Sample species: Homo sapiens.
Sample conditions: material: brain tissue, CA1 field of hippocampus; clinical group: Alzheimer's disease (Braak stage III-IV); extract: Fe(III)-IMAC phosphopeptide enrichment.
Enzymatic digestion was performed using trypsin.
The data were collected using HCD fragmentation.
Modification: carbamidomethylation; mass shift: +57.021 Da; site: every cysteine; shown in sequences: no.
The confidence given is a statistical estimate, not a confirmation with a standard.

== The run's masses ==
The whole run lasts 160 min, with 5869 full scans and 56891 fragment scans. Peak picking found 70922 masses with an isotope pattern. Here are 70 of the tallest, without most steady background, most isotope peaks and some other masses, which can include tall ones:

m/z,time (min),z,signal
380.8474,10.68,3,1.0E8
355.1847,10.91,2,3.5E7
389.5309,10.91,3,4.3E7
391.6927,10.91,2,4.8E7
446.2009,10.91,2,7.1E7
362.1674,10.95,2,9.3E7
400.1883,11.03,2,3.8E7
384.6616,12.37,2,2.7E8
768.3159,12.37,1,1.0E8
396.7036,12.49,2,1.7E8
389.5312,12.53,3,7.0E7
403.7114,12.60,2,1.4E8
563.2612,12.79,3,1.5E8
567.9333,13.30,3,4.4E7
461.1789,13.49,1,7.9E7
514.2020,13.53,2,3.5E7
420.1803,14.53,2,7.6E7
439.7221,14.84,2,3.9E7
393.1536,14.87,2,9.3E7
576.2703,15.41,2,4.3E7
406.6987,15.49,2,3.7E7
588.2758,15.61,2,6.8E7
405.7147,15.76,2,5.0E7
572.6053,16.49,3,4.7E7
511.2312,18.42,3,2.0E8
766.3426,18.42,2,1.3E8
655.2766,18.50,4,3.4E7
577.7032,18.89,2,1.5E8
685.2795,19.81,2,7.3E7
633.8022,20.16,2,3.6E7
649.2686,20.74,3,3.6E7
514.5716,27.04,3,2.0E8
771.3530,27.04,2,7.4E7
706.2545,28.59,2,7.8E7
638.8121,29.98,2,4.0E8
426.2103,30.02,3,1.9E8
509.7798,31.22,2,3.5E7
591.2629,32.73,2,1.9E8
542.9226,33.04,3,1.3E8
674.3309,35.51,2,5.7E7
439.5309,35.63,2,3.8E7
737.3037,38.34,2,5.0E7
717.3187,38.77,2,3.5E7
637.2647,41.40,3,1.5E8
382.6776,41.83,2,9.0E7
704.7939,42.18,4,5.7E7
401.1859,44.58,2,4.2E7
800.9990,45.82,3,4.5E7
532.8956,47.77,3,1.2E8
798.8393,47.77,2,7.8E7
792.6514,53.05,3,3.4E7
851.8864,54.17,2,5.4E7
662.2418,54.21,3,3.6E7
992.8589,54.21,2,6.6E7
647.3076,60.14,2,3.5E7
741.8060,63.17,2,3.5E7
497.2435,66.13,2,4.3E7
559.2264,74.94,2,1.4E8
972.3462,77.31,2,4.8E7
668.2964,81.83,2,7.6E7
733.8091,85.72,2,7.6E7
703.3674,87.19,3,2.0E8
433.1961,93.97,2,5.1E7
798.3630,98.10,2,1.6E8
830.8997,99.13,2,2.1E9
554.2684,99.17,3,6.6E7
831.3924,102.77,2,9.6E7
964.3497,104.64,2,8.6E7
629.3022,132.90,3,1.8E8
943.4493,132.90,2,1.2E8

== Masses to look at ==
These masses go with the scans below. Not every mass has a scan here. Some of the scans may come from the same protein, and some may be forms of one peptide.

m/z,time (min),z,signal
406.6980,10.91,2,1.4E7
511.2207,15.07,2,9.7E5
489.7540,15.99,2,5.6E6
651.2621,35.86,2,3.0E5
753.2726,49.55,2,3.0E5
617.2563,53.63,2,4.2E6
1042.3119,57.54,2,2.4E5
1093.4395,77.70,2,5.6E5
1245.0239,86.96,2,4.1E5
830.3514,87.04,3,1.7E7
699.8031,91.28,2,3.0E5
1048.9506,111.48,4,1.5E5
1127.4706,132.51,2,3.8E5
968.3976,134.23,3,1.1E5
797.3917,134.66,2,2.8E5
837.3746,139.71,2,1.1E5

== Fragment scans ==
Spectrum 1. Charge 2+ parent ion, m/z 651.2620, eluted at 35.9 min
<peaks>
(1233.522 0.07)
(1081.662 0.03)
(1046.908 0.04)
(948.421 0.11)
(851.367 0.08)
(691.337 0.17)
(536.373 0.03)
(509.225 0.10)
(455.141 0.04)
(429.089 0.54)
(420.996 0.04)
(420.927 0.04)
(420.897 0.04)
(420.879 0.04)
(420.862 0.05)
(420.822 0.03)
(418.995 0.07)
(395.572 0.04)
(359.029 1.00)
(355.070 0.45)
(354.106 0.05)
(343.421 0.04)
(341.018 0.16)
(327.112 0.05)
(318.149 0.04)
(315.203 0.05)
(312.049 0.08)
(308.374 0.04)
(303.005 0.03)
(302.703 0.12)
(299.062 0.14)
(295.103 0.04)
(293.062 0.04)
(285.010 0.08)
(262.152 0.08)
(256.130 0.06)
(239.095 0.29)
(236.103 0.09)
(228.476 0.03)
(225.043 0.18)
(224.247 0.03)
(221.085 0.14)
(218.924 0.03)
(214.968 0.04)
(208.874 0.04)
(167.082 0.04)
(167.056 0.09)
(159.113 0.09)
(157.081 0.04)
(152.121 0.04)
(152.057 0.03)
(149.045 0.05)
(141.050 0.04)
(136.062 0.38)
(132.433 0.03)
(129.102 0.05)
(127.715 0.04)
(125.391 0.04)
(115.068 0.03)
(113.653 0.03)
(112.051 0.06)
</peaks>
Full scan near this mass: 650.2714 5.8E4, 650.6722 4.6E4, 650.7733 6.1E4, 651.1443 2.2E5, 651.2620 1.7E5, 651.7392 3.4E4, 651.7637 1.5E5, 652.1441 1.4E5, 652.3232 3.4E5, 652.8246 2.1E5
Peak assignments: y2+ +SR = 262.152, y6+ = 691.337, y7+ +C = 851.367, y8+ +P = 948.421, b3+ +SVS[Phospho] = 354.106, y9-H3PO4++ = 509.225, b3-H3PO4+ = 256.130, a2+ = 159.113
Leading candidate: SVS[Phospho]PCSNVESR - 85% / S[Phospho]VSPCSNVESR - 5%
Source protein: Serine/arginine repetitive matrix protein 2 (SRRM2, Q9UQ35)

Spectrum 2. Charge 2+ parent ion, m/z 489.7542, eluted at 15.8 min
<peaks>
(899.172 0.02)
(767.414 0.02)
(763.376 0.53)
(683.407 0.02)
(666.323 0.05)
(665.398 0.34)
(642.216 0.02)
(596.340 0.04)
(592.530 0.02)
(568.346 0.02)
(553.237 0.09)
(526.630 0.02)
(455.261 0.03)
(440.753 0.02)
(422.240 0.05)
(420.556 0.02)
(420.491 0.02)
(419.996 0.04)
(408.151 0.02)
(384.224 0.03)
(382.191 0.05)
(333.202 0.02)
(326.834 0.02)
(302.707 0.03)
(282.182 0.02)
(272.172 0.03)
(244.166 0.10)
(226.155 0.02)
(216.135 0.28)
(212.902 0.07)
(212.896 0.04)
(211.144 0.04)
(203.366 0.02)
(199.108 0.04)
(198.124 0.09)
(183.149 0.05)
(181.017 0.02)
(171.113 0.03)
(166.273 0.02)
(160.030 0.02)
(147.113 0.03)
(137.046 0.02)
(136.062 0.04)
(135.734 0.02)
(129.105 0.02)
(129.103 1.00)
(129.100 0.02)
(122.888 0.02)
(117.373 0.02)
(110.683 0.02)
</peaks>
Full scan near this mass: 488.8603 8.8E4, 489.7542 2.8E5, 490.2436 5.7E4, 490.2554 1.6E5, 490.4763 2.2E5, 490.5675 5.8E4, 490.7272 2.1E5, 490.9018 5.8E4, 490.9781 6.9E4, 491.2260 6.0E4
Peak assignments: y1+ +K = 147.113, y2+ +P = 244.166, y5+ +AAS[Phospho] = 553.237, y6+ +L = 666.323, y7+ +P = 763.376, y7++ = 382.191, b2+ +SK = 216.135, b6+ = 568.346, y1-H2O+ = 129.103, y2-H2O+ = 226.155, y4-H3PO4+ = 384.224, y5-H3PO4+ = 455.261, y7-H3PO4+ = 665.398, y7-H3PO4++ = 333.202, b2-H2O+ = 198.124, b2-NH3+ = 199.108, int. PL-CO = 183.149, int. PL = 211.144, int. PLA = 282.182
Leading candidate: SKPLAAS[Phospho]PK - 99%
Source protein: Microtubule-associated protein 1B (MAP1B, P46821)

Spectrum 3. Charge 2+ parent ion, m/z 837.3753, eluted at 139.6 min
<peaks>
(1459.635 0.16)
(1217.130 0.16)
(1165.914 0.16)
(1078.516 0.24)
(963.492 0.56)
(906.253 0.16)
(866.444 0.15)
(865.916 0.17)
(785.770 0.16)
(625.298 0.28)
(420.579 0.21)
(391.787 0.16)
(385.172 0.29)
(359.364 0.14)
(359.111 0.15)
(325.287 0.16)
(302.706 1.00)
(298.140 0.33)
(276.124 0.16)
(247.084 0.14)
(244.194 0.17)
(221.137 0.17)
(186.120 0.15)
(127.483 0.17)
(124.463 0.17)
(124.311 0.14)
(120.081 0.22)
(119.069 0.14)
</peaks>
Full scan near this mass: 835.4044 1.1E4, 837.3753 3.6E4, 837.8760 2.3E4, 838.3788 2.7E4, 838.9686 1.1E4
Peak assignments: y5+ = 625.298, y8+ +AGL = 866.444, y9+ +P = 963.492, y10+ +D = 1078.516, b3-H3PO4+ = 298.140, b4-H3PO4+ = 385.172
Leading candidate: S[Phospho]LDSLDPAGLLTS[Phospho]PK - 75% / S[Phospho]LDSLDPAGLLT[Phospho]SPK - 10%
Source protein: Disks large-associated protein 1 (DLGAP1, O14490)

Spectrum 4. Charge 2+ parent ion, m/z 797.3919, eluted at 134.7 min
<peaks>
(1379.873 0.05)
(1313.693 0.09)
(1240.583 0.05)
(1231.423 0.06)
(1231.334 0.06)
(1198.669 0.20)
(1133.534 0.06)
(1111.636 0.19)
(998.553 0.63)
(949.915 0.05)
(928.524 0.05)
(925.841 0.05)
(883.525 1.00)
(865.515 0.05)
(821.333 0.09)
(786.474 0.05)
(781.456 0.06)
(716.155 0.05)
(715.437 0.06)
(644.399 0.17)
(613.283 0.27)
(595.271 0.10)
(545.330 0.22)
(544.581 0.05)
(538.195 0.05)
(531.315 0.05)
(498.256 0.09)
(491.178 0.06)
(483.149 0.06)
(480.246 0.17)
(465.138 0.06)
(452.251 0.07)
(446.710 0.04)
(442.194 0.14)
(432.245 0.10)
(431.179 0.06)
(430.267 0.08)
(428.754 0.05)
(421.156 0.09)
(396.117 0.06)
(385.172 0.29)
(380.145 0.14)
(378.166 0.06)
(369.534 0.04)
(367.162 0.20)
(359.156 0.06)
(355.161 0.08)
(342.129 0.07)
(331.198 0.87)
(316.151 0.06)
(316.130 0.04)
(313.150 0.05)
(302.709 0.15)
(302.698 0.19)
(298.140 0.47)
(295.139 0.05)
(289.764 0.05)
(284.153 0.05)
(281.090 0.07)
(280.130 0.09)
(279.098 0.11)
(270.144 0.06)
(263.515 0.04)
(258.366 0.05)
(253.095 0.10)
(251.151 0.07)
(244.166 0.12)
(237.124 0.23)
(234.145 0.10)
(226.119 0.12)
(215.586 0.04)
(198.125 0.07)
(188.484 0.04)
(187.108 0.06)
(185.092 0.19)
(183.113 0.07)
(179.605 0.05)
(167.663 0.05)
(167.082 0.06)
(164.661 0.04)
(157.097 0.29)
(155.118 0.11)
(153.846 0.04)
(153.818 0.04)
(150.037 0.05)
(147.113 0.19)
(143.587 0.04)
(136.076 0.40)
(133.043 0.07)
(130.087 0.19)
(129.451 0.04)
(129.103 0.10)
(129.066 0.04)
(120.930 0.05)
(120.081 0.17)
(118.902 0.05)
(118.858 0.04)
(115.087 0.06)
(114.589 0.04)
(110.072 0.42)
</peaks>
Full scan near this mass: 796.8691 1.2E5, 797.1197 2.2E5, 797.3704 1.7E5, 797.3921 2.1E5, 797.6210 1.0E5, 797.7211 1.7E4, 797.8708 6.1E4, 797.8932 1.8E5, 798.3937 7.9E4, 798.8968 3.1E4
Peak assignments: y1+ +K = 147.113, y2+ +P = 244.166, y3+ +S = 331.198, y4+ +T = 432.245, y5+ +L = 545.330, y7+ +GL = 715.437, y8+ +A = 786.474, y9+ +P = 883.525, y10+ +D = 998.553, y11+ +L = 1111.636, y12+ +S = 1198.669, y13+ +D = 1313.693, b2+ +S[Phospho]L = 281.090, b3+ +D = 396.117, b4+ +S = 483.149, y1-H2O+ = 129.103, y1-NH3+ = 130.087, y9-H2O+ = 865.515, b2-H3PO4+ = 183.113, b3-H3PO4+ = 298.140, b4-H3PO4+ = 385.172, b4-H2O+ = 465.138, b5-H3PO4+ = 498.256, b6-H3PO4+ = 613.283, a2+ = 253.095, int. AG = 129.066, int. PAG = 226.119, int. LDS = 316.151, int. DSLD = 431.179
Leading candidate: S[Phospho]LDSLDPAGLLTSPK - 99%
Source protein: Disks large-associated protein 1 (DLGAP1, O14490)
Further peaks fit a co-eluting peptide: SPQETYDVYCYVDHLDGDVFHLTVPSK (4+), giving b2+ = 185.092, y2+ = 234.145, b3+ = 313.150, y4+ = 430.267, b4+ = 442.194, y5+ = 531.315, y6+ = 644.399, y7+ = 781.456, b7+ = 821.333, y8+ = 928.524

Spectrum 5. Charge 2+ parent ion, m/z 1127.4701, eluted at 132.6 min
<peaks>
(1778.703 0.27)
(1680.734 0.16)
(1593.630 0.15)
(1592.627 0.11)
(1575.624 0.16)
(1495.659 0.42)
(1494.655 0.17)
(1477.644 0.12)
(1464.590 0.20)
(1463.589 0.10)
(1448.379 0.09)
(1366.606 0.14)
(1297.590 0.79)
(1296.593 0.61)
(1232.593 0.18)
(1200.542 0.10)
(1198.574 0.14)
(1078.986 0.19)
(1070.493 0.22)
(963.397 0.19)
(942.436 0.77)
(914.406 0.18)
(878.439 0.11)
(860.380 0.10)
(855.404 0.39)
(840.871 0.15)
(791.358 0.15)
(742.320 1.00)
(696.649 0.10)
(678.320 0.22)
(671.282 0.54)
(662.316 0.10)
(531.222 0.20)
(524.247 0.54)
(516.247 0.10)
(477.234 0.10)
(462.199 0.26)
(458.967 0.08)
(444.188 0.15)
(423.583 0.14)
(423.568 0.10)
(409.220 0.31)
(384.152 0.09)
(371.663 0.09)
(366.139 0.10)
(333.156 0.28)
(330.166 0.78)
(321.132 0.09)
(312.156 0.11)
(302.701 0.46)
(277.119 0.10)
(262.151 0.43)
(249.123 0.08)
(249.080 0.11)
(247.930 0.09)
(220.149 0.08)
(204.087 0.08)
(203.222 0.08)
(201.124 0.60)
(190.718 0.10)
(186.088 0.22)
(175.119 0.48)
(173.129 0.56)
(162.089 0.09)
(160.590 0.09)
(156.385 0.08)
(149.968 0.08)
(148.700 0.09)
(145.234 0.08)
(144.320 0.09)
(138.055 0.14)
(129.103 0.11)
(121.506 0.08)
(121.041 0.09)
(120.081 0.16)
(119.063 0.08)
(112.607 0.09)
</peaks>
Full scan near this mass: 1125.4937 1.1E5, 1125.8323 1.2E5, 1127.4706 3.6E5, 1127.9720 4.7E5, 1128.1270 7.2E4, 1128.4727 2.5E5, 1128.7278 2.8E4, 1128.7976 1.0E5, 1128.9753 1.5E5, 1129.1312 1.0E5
Peak assignments: y1+ +R = 175.119, y2+ +S = 262.151, y3+ +F = 409.220, y4+ +D = 524.247, y5+ +M[Oxidation] = 671.282, y6+ +A = 742.320, y7+ +L = 855.404, y8+ +S = 942.436, y9+ +Q = 1070.493, y11+ +PE = 1296.593, y12+ +S[Phospho] = 1463.589, y13+ +E = 1592.627, b2+ +SI = 201.124, b3+ +E = 330.166, b4+ +F = 477.234, b6+ +GQ = 662.316, b7+ +E = 791.358, y6-CH4SO+ = 678.320, y8-CH4SO+ = 878.439, y11-CH4SO+ = 1232.593, y13-H3PO4+ = 1494.655, b3-H2O+ = 312.156, b5-H2O+ = 516.247, b8-H3PO4+ = 860.380, a2+ = 173.129, int. GQ = 186.088, int. EF-CO = 249.123, int. EF = 277.119, int. FGQ = 333.156, int. EFGQ = 462.199, imm(F) = 120.081, y11+ M+1 = 1297.590, y13+ M+1 = 1593.630
Leading candidate: SIEFGQES[Phospho]PEQSLAM[Oxidation]DFSR - 99%
Source protein: Microtubule-associated protein 1B (MAP1B, P46821)

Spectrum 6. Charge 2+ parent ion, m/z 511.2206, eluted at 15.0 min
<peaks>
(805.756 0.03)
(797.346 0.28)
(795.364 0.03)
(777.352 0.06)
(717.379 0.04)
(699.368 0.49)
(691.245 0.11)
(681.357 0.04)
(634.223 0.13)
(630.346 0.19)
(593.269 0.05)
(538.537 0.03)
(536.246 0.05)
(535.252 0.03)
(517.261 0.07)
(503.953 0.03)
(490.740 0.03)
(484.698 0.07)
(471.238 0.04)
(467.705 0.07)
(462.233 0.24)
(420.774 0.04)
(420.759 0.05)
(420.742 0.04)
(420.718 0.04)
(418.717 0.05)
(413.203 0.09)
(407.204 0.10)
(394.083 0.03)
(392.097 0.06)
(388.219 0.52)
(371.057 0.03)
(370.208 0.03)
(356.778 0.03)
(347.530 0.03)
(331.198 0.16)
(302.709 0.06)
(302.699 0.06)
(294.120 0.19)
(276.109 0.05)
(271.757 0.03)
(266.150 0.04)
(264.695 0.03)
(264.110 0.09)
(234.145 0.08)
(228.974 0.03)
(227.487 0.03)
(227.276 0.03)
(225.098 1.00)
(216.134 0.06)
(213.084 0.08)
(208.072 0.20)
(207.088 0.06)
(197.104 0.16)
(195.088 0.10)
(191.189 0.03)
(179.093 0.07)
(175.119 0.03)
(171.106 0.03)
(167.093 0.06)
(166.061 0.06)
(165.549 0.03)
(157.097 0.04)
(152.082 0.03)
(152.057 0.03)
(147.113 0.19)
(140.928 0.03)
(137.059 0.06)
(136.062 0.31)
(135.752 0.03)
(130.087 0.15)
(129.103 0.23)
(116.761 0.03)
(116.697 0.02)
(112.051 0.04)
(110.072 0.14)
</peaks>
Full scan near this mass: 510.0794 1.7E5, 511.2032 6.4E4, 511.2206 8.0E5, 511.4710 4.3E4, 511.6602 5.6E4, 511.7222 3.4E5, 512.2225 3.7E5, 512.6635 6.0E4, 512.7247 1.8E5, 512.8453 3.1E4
Peak assignments: y1+ +K = 147.113, y2+ +S = 234.145, y3+ +P = 331.198, y4+ +G = 388.219, y5+ +E = 517.261, y6+ +L = 630.346, y7+ +S[Phospho] = 797.346, y8++ +H = 467.705, b2+ +SH = 225.098, b3+ +S[Phospho] = 392.097, b5+ +LE = 634.223, b6+ +G = 691.245, y1-H2O+ = 129.103, y1-NH3+ = 130.087, y2-H2O+ = 216.134, y4-H2O+ = 370.208, y7-H3PO4+ = 699.368, y8-H3PO4++ = 418.717, b2-H2O+ = 207.088, b3-H3PO4+ = 294.120, b4-H3PO4+ = 407.204, b5-H3PO4+ = 536.246, b6-H3PO4+ = 593.269, b8-H3PO4+ = 777.352, a2+ = 197.104, p-H3PO4++ = 462.233, imm(H) = 110.072
Leading candidate: SHS[Phospho]LEGPSK - 99%
Source protein: Disks large-associated protein 1 (DLGAP1, O14490)

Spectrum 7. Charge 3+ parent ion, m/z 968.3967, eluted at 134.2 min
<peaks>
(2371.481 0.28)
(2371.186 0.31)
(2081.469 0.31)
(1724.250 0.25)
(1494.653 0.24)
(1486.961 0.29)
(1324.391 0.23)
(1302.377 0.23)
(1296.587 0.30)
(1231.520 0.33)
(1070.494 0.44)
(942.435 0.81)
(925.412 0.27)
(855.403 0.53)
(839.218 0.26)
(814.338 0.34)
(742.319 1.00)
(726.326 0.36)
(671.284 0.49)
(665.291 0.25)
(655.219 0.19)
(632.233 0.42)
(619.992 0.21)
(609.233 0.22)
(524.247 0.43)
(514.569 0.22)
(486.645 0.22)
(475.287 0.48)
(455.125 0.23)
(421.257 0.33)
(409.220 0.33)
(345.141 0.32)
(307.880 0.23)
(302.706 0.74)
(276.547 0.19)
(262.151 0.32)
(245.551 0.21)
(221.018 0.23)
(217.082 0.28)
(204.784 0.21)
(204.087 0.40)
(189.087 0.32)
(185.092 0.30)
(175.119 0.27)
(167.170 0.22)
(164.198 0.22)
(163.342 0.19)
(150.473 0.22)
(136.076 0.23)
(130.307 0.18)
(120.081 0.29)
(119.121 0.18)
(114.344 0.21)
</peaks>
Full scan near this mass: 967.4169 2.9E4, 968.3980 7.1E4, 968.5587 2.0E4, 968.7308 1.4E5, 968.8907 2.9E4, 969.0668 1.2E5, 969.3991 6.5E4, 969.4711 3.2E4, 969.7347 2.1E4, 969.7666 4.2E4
Against scan 5, this peptide measures about 649.24 Da heavier. The peaks in common include that scan's y3+, y4+, y5+, y6+, y7+, y8+, y9+ and y11+.
Peak assignments: y1+ +R = 175.119, y2+ +S = 262.151, y3+ +F = 409.220, y4+ +D = 524.247, y5+ +M[Oxidation] = 671.284, y6+ +A = 742.319, y7+ +L = 855.403, y8+ +S = 942.435, y9+ +Q = 1070.494, y11+ +PE = 1296.587, b2+ +SE = 217.082, b3+ +Q = 345.141, y8-NH3+ = 925.412, y13-H3PO4+ = 1494.653, b6-H2O+ = 632.233, a2+ = 189.087, imm(F) = 120.081
Leading candidate: SEQSSMSIEFGQES[Phospho]PEQSLAM[Oxidation]DFSR - 90%
Source protein: Microtubule-associated protein 1B (MAP1B, P46821)

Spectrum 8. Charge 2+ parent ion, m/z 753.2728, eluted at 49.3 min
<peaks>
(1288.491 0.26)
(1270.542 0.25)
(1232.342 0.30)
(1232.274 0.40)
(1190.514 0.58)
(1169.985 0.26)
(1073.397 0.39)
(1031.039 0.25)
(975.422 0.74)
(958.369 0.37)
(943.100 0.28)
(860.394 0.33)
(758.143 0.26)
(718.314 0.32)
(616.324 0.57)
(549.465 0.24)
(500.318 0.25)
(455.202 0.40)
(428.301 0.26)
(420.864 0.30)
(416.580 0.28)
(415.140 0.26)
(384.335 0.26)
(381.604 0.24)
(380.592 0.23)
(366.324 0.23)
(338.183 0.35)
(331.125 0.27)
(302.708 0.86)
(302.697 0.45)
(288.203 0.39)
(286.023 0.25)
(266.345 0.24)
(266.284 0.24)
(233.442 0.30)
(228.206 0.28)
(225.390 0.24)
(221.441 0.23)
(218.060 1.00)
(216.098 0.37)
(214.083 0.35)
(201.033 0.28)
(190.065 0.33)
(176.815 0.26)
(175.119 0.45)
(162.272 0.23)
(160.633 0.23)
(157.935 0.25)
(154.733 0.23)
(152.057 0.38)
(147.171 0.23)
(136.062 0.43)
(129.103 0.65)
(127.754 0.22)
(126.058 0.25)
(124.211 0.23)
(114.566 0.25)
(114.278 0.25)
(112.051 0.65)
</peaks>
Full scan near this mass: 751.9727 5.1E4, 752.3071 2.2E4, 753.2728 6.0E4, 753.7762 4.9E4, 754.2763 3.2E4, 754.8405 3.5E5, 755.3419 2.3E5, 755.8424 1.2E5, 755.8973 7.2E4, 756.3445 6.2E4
Peak assignments: y1+ +R = 175.119, y2+ +L = 288.203, y3+ +S[Phospho] = 455.202, y7+ = 958.369, y8+ +D = 1073.397, y10+ +SQ = 1288.491, b2+ +GC = 218.060, y5-H3PO4+ = 616.324, y7-H3PO4+ = 860.394, y8-H3PO4+ = 975.422, y10-H3PO4+ = 1190.514, b4-H2O+ = 415.140, a2+ = 190.065, int. SQD = 331.125
Leading candidate: GCSQDDECVS[Phospho]LR - 99%
Source protein: Disks large-associated protein 1 (DLGAP1, O14490)

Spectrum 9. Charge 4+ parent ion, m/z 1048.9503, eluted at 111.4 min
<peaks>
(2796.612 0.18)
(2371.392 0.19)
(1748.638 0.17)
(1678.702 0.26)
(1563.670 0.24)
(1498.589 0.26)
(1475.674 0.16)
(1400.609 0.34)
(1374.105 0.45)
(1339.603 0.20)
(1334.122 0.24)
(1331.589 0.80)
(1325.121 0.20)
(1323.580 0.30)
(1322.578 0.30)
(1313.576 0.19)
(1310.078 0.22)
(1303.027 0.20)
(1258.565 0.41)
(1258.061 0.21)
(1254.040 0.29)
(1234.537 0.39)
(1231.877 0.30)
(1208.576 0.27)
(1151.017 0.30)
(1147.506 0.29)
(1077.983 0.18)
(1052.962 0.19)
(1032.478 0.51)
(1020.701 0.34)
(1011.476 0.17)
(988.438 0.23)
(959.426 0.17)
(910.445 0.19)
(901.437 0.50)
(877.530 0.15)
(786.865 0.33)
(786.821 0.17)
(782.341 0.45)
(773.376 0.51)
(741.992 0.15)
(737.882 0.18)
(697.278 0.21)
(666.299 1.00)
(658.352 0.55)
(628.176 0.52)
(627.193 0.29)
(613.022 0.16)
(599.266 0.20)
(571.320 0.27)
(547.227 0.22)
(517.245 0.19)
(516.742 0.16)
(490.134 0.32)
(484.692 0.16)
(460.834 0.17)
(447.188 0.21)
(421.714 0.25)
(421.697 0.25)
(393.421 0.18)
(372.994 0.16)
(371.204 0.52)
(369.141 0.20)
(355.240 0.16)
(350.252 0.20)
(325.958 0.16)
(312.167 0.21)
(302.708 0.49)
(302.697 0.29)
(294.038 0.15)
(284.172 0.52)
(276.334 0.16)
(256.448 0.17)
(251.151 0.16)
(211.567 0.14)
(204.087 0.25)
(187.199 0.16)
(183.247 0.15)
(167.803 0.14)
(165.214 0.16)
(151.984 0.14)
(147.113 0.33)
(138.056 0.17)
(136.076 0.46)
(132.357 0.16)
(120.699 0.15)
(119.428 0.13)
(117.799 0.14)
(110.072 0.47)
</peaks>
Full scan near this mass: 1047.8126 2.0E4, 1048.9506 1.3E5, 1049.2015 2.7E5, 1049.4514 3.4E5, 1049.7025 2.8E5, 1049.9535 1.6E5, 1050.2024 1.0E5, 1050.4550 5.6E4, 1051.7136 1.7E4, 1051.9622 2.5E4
Peak assignments: y1+ +K = 147.113, y2+ +H = 284.172, y3+ +S = 371.204, y5+ +SL = 571.320, y6+ +S = 658.352, y7+ +D = 773.376, y8+ +Q = 901.437, y9+ +M = 1032.478, y9++ = 516.742, y10+ +D = 1147.506, y11+ +S = 1234.537, y12+ +P = 1331.589, y12++ = 666.299, y13+ +S[Phospho] = 1498.589, b13+ = 1339.603, y12-H2O+ = 1313.576, y13-H3PO4+ = 1400.609, y14-H3PO4+ = 1563.670, y14-H3PO4++ = 782.341, y15-H3PO4+ = 1678.702, y19-H3PO4++ = 1052.962, y24-H3PO4++ = 1310.078, b4-H2O+ = 490.134, b5-H3PO4+ = 547.227, b5-H2O+ = 627.193, b5-NH3+ = 628.176, b13-NH3+ = 1322.578, b15-NH3++ = 786.865, b22-NH3++ = 1151.017, b24-NH3++ = 1258.061, int. LH = 251.151, imm(H) = 110.072, imm(Y) = 136.076, y9++ M+1 = 517.245, b24-NH3++ M+1 = 1258.565, b13-NH3+ M+1 = 1323.580
Leading candidate: QS[Phospho]PDHPTVGAGVLHITENGPTEVDYS[Phospho]PSDMQDSSLSHK - 90%
Source protein: Microtubule-associated protein 1B (MAP1B, P46821)

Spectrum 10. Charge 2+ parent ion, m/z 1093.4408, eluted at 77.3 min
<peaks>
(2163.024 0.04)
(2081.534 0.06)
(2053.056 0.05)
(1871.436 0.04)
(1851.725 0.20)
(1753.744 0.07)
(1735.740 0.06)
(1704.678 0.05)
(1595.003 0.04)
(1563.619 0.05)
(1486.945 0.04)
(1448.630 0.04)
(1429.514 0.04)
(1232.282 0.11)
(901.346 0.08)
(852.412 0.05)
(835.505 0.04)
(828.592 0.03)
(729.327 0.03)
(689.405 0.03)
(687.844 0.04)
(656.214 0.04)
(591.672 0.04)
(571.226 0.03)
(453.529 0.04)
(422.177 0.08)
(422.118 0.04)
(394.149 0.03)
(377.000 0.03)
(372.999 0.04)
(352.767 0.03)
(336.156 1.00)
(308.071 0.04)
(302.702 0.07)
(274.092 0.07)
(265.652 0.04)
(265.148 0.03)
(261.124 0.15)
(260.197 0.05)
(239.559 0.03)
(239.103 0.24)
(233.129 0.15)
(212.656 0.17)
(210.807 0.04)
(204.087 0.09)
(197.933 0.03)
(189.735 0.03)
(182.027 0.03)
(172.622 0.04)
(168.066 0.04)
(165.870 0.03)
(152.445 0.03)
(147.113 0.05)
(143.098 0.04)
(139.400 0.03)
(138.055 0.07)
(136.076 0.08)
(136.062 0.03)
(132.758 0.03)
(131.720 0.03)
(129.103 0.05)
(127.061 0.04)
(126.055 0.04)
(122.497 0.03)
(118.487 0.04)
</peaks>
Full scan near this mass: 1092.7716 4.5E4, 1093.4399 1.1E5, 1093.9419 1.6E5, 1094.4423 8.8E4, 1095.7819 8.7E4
Peak assignments: y2+ +YG = 239.103, y3+ +P = 336.156, b5+ = 571.226, b15+ = 1563.619, b9-H3PO4+ = 901.346, imm(Y) = 136.076
Leading candidate: TATCHSSSS[Phospho]PPIDAASAEPYG - 55% / TATCHSSS[Phospho]SPPIDAASAEPYG - 15% / TATCHSS[Phospho]SSPPIDAASAEPYG - 5% / TATCHS[Phospho]SSSPPIDAASAEPYG - 5%
Source protein: Microtubule-associated protein 1B (MAP1B, P46821)

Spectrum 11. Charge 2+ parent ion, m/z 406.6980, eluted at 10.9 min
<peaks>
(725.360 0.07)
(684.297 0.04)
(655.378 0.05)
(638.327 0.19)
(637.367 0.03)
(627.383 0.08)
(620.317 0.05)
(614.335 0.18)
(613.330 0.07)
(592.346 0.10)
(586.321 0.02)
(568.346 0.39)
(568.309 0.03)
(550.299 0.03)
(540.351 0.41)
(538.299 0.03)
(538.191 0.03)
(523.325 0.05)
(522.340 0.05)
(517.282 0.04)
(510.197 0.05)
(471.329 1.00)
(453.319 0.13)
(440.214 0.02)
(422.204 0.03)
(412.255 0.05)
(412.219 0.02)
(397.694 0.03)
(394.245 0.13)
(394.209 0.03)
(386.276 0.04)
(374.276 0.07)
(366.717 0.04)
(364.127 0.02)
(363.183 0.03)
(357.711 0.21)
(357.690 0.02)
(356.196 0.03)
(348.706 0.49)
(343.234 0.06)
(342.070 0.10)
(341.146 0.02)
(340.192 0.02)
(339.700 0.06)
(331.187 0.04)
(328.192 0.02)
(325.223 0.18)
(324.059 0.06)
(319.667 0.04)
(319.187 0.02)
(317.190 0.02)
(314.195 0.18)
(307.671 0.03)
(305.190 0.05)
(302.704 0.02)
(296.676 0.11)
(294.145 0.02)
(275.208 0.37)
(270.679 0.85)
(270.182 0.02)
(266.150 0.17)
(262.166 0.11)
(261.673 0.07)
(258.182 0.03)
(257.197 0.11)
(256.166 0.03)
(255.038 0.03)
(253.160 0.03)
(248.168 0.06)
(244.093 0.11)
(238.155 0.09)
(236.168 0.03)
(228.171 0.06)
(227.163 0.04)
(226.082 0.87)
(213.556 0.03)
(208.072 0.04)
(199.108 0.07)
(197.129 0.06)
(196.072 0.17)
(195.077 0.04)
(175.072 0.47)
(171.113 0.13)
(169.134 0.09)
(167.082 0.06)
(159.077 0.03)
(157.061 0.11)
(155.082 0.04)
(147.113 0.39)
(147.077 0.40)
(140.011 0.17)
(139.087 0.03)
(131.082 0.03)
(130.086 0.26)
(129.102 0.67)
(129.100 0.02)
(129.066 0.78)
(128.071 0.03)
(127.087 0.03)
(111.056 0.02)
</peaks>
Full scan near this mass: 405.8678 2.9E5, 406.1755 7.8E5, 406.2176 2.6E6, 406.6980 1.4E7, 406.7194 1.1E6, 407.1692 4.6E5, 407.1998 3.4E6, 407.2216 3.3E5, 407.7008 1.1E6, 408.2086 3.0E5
Peak assignments: y1+ +K = 147.113, y2+ +K = 275.208, y3+ +V = 374.276, y4+ +P = 471.329, y4++ = 236.168, y5+ +S[Phospho] = 638.327, y5++ = 319.667, y6+ +S = 725.360, y6++ = 363.183, b2+ +SS = 175.072, b3+ +S[Phospho] = 342.070, b5+ +PV = 538.191, y1-H2O+ = 129.102, y1-NH3+ = 130.086, y2-H2O+ = 257.197, y2-NH3+ = 258.182, y4-H2O+ = 453.319, y5-H3PO4+ = 540.351, y5-H2O+ = 620.317, y5-H3PO4++ = 270.679, y6-H3PO4+ = 627.383, y6-H3PO4++ = 314.195, b2-H2O+ = 157.061, b3-H3PO4+ = 244.093, b3-H2O+ = 324.059, b4-H3PO4+ = 341.146, b5-H3PO4+ = 440.214, b6-H3PO4+ = 568.309, a2+ = 147.077, a5+ = 510.197, p-H3PO4++ = 357.711, p-H2O++ = 397.694, int. PV-CO = 169.134, int. PV = 197.129, int. VK = 228.171, int. SS[Phospho] = 255.038, int. PVK = 325.223, int. S[Phospho]PV = 364.127
Leading candidate: SSS[Phospho]PVKK - 99%
Source protein: Microtubule-associated protein 1B (MAP1B, P46821) (or a close relative)

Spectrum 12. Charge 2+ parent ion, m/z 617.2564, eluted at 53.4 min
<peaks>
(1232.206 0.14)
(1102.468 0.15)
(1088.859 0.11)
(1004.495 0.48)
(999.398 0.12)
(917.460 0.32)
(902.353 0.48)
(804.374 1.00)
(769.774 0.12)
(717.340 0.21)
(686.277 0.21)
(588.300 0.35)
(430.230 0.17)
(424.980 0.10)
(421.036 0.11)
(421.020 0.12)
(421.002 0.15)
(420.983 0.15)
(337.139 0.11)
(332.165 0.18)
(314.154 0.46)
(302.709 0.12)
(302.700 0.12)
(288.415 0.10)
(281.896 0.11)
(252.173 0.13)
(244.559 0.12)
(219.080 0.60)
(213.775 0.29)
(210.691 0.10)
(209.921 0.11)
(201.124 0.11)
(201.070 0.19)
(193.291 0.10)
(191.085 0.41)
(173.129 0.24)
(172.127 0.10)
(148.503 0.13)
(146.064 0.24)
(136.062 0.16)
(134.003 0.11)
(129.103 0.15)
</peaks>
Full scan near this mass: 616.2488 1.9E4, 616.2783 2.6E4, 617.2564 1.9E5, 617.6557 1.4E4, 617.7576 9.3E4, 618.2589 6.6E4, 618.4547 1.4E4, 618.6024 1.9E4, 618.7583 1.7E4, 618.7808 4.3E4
Peak assignments: y6+ = 686.277, y8+ +SE = 902.353, y10+ +SI = 1102.468, b2+ +MS = 219.080, b3+ +I = 332.165, y1-H2O+ = 129.103, y4-H3PO4+ = 430.230, y6-H3PO4+ = 588.300, y7-H3PO4+ = 717.340, y8-H3PO4+ = 804.374, y9-H3PO4+ = 917.460, y10-H3PO4+ = 1004.495, b2-H2O+ = 201.070, b3-H2O+ = 314.154, a2+ = 191.085, int. SI-CO = 173.129, int. SI = 201.124
Leading candidate: MSISEGTVS[Phospho]DK - 95%
Source protein: Microtubule-associated protein 1B (MAP1B, P46821)

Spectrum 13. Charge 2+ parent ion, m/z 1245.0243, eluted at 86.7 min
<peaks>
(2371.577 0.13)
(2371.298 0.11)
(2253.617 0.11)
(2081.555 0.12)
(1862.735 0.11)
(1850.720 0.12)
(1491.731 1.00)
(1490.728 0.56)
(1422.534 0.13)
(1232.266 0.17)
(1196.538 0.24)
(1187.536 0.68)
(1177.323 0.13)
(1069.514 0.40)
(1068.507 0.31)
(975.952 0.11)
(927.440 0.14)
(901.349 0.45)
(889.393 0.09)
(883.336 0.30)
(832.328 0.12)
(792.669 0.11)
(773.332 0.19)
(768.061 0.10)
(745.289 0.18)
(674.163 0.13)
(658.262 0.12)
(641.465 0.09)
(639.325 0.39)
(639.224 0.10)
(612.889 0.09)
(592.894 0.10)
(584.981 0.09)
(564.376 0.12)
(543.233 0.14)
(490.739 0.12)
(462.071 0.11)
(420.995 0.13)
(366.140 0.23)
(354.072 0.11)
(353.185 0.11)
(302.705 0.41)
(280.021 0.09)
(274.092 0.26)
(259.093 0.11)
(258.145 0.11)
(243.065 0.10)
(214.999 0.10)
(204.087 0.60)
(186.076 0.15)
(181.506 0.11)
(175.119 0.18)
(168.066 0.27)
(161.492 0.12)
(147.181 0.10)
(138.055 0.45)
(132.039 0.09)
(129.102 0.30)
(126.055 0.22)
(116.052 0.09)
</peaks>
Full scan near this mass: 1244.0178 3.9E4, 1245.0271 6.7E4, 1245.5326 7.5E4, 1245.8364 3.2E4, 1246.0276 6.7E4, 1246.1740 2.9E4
Peak assignments: y1+ +R = 175.119, y5+ = 639.325, y10+ = 1068.507, y14+ = 1490.728, b6+ = 658.262, b7+ +S = 745.289, b8+ +S = 832.328, b18+ = 1850.720, b9-H3PO4+ = 901.349, y10+ M+1 = 1069.514, y14+ M+1 = 1491.731
Leading candidate: TATCHSSSS[Phospho]PPIDAASAEPYGFR - 90%
Source protein: Microtubule-associated protein 1B (MAP1B, P46821)

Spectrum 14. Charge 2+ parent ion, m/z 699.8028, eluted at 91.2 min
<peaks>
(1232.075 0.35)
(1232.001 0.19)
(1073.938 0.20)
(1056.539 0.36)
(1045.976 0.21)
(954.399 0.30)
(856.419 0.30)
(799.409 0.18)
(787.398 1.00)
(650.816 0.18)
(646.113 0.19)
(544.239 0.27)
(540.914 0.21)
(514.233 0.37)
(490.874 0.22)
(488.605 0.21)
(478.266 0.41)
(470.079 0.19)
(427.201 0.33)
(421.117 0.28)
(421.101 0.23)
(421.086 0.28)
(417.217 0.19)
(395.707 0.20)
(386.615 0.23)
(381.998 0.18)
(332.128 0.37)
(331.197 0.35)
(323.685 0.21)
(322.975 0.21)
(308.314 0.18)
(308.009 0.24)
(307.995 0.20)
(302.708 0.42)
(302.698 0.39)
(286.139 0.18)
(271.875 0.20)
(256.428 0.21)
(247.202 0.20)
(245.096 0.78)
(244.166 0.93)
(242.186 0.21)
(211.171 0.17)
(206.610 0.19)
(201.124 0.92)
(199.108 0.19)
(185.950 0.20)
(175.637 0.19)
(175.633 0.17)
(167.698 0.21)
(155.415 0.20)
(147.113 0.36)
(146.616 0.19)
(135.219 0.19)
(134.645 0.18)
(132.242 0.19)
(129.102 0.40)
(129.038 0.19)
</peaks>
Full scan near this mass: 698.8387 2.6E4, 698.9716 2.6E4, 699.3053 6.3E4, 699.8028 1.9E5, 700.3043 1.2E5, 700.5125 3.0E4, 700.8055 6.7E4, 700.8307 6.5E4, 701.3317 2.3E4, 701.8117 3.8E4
Peak assignments: y1+ +K = 147.113, y2+ +P = 244.166, y3+ +S = 331.197, y4+ +F = 478.266, y7+ +PPD = 787.398, y8+ +S[Phospho] = 954.399, b2+ +PM[Oxidation] = 245.096, b3+ +S = 332.128, y1-H2O+ = 129.102, y8-H3PO4+ = 856.419, y10-H3PO4+ = 1056.539, b4-H2O+ = 427.201, b5-H3PO4+ = 514.233, p-H3PO4++ = 650.816, int. PPDFS = 544.239
Leading candidate: PM[Oxidation]SIS[Phospho]PPDFSPK - 95%
Source protein: Microtubule-associated protein 1B (MAP1B, P46821)

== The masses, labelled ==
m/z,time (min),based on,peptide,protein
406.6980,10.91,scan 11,SSS[Phospho]PVKK,MAP1B (or a close relative)
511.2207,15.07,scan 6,SHS[Phospho]LEGPSK,DLGAP1
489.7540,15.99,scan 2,SKPLAAS[Phospho]PK,MAP1B
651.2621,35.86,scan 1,SVS[Phospho]PCSNVESR (site uncertain),SRRM2
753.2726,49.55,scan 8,GCSQDDECVS[Phospho]LR,DLGAP1
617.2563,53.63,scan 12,MSISEGTVS[Phospho]DK,MAP1B
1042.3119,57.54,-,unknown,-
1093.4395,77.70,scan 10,TATCHSSSS[Phospho]PPIDAASAEPYG (site uncertain),MAP1B
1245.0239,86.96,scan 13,TATCHSSSS[Phospho]PPIDAASAEPYGFR,MAP1B
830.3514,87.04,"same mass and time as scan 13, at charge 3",TATCHSSSS[Phospho]PPIDAASAEPYGFR,MAP1B
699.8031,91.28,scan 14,PM[Oxidation]SIS[Phospho]PPDFSPK,MAP1B
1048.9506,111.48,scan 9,QS[Phospho]PDHPTVGAGVLHITENGPTEVDYS[Phospho]PSDMQDSSLSHK,MAP1B
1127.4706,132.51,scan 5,SIEFGQES[Phospho]PEQSLAM[Oxidation]DFSR,MAP1B
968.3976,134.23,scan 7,SEQSSMSIEFGQES[Phospho]PEQSLAM[Oxidation]DFSR,MAP1B
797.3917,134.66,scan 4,S[Phospho]LDSLDPAGLLTSPK,DLGAP1
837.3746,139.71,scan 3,S[Phospho]LDSLDPAGLLTS[Phospho]PK (site uncertain),DLGAP1

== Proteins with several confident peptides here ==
- Scans 2, 5, 7, 9, 10, 11, 12, 13 and 14: 9 peptides of Microtubule-associated protein 1B (MAP1B, P46821). These scans cover residues 1519-1529, 1616-1627, 1640-1702, 1811-1833, 2254-2260 and 2265-2273 of its 2468 residues. 1 of the peptides could also come from a close relative.
- Scans 3, 4, 6 and 8: 3 peptides of Disks large-associated protein 1 (DLGAP1, O14490). These scans cover residues 152-160, 419-433 and 501-512 of its 977 residues.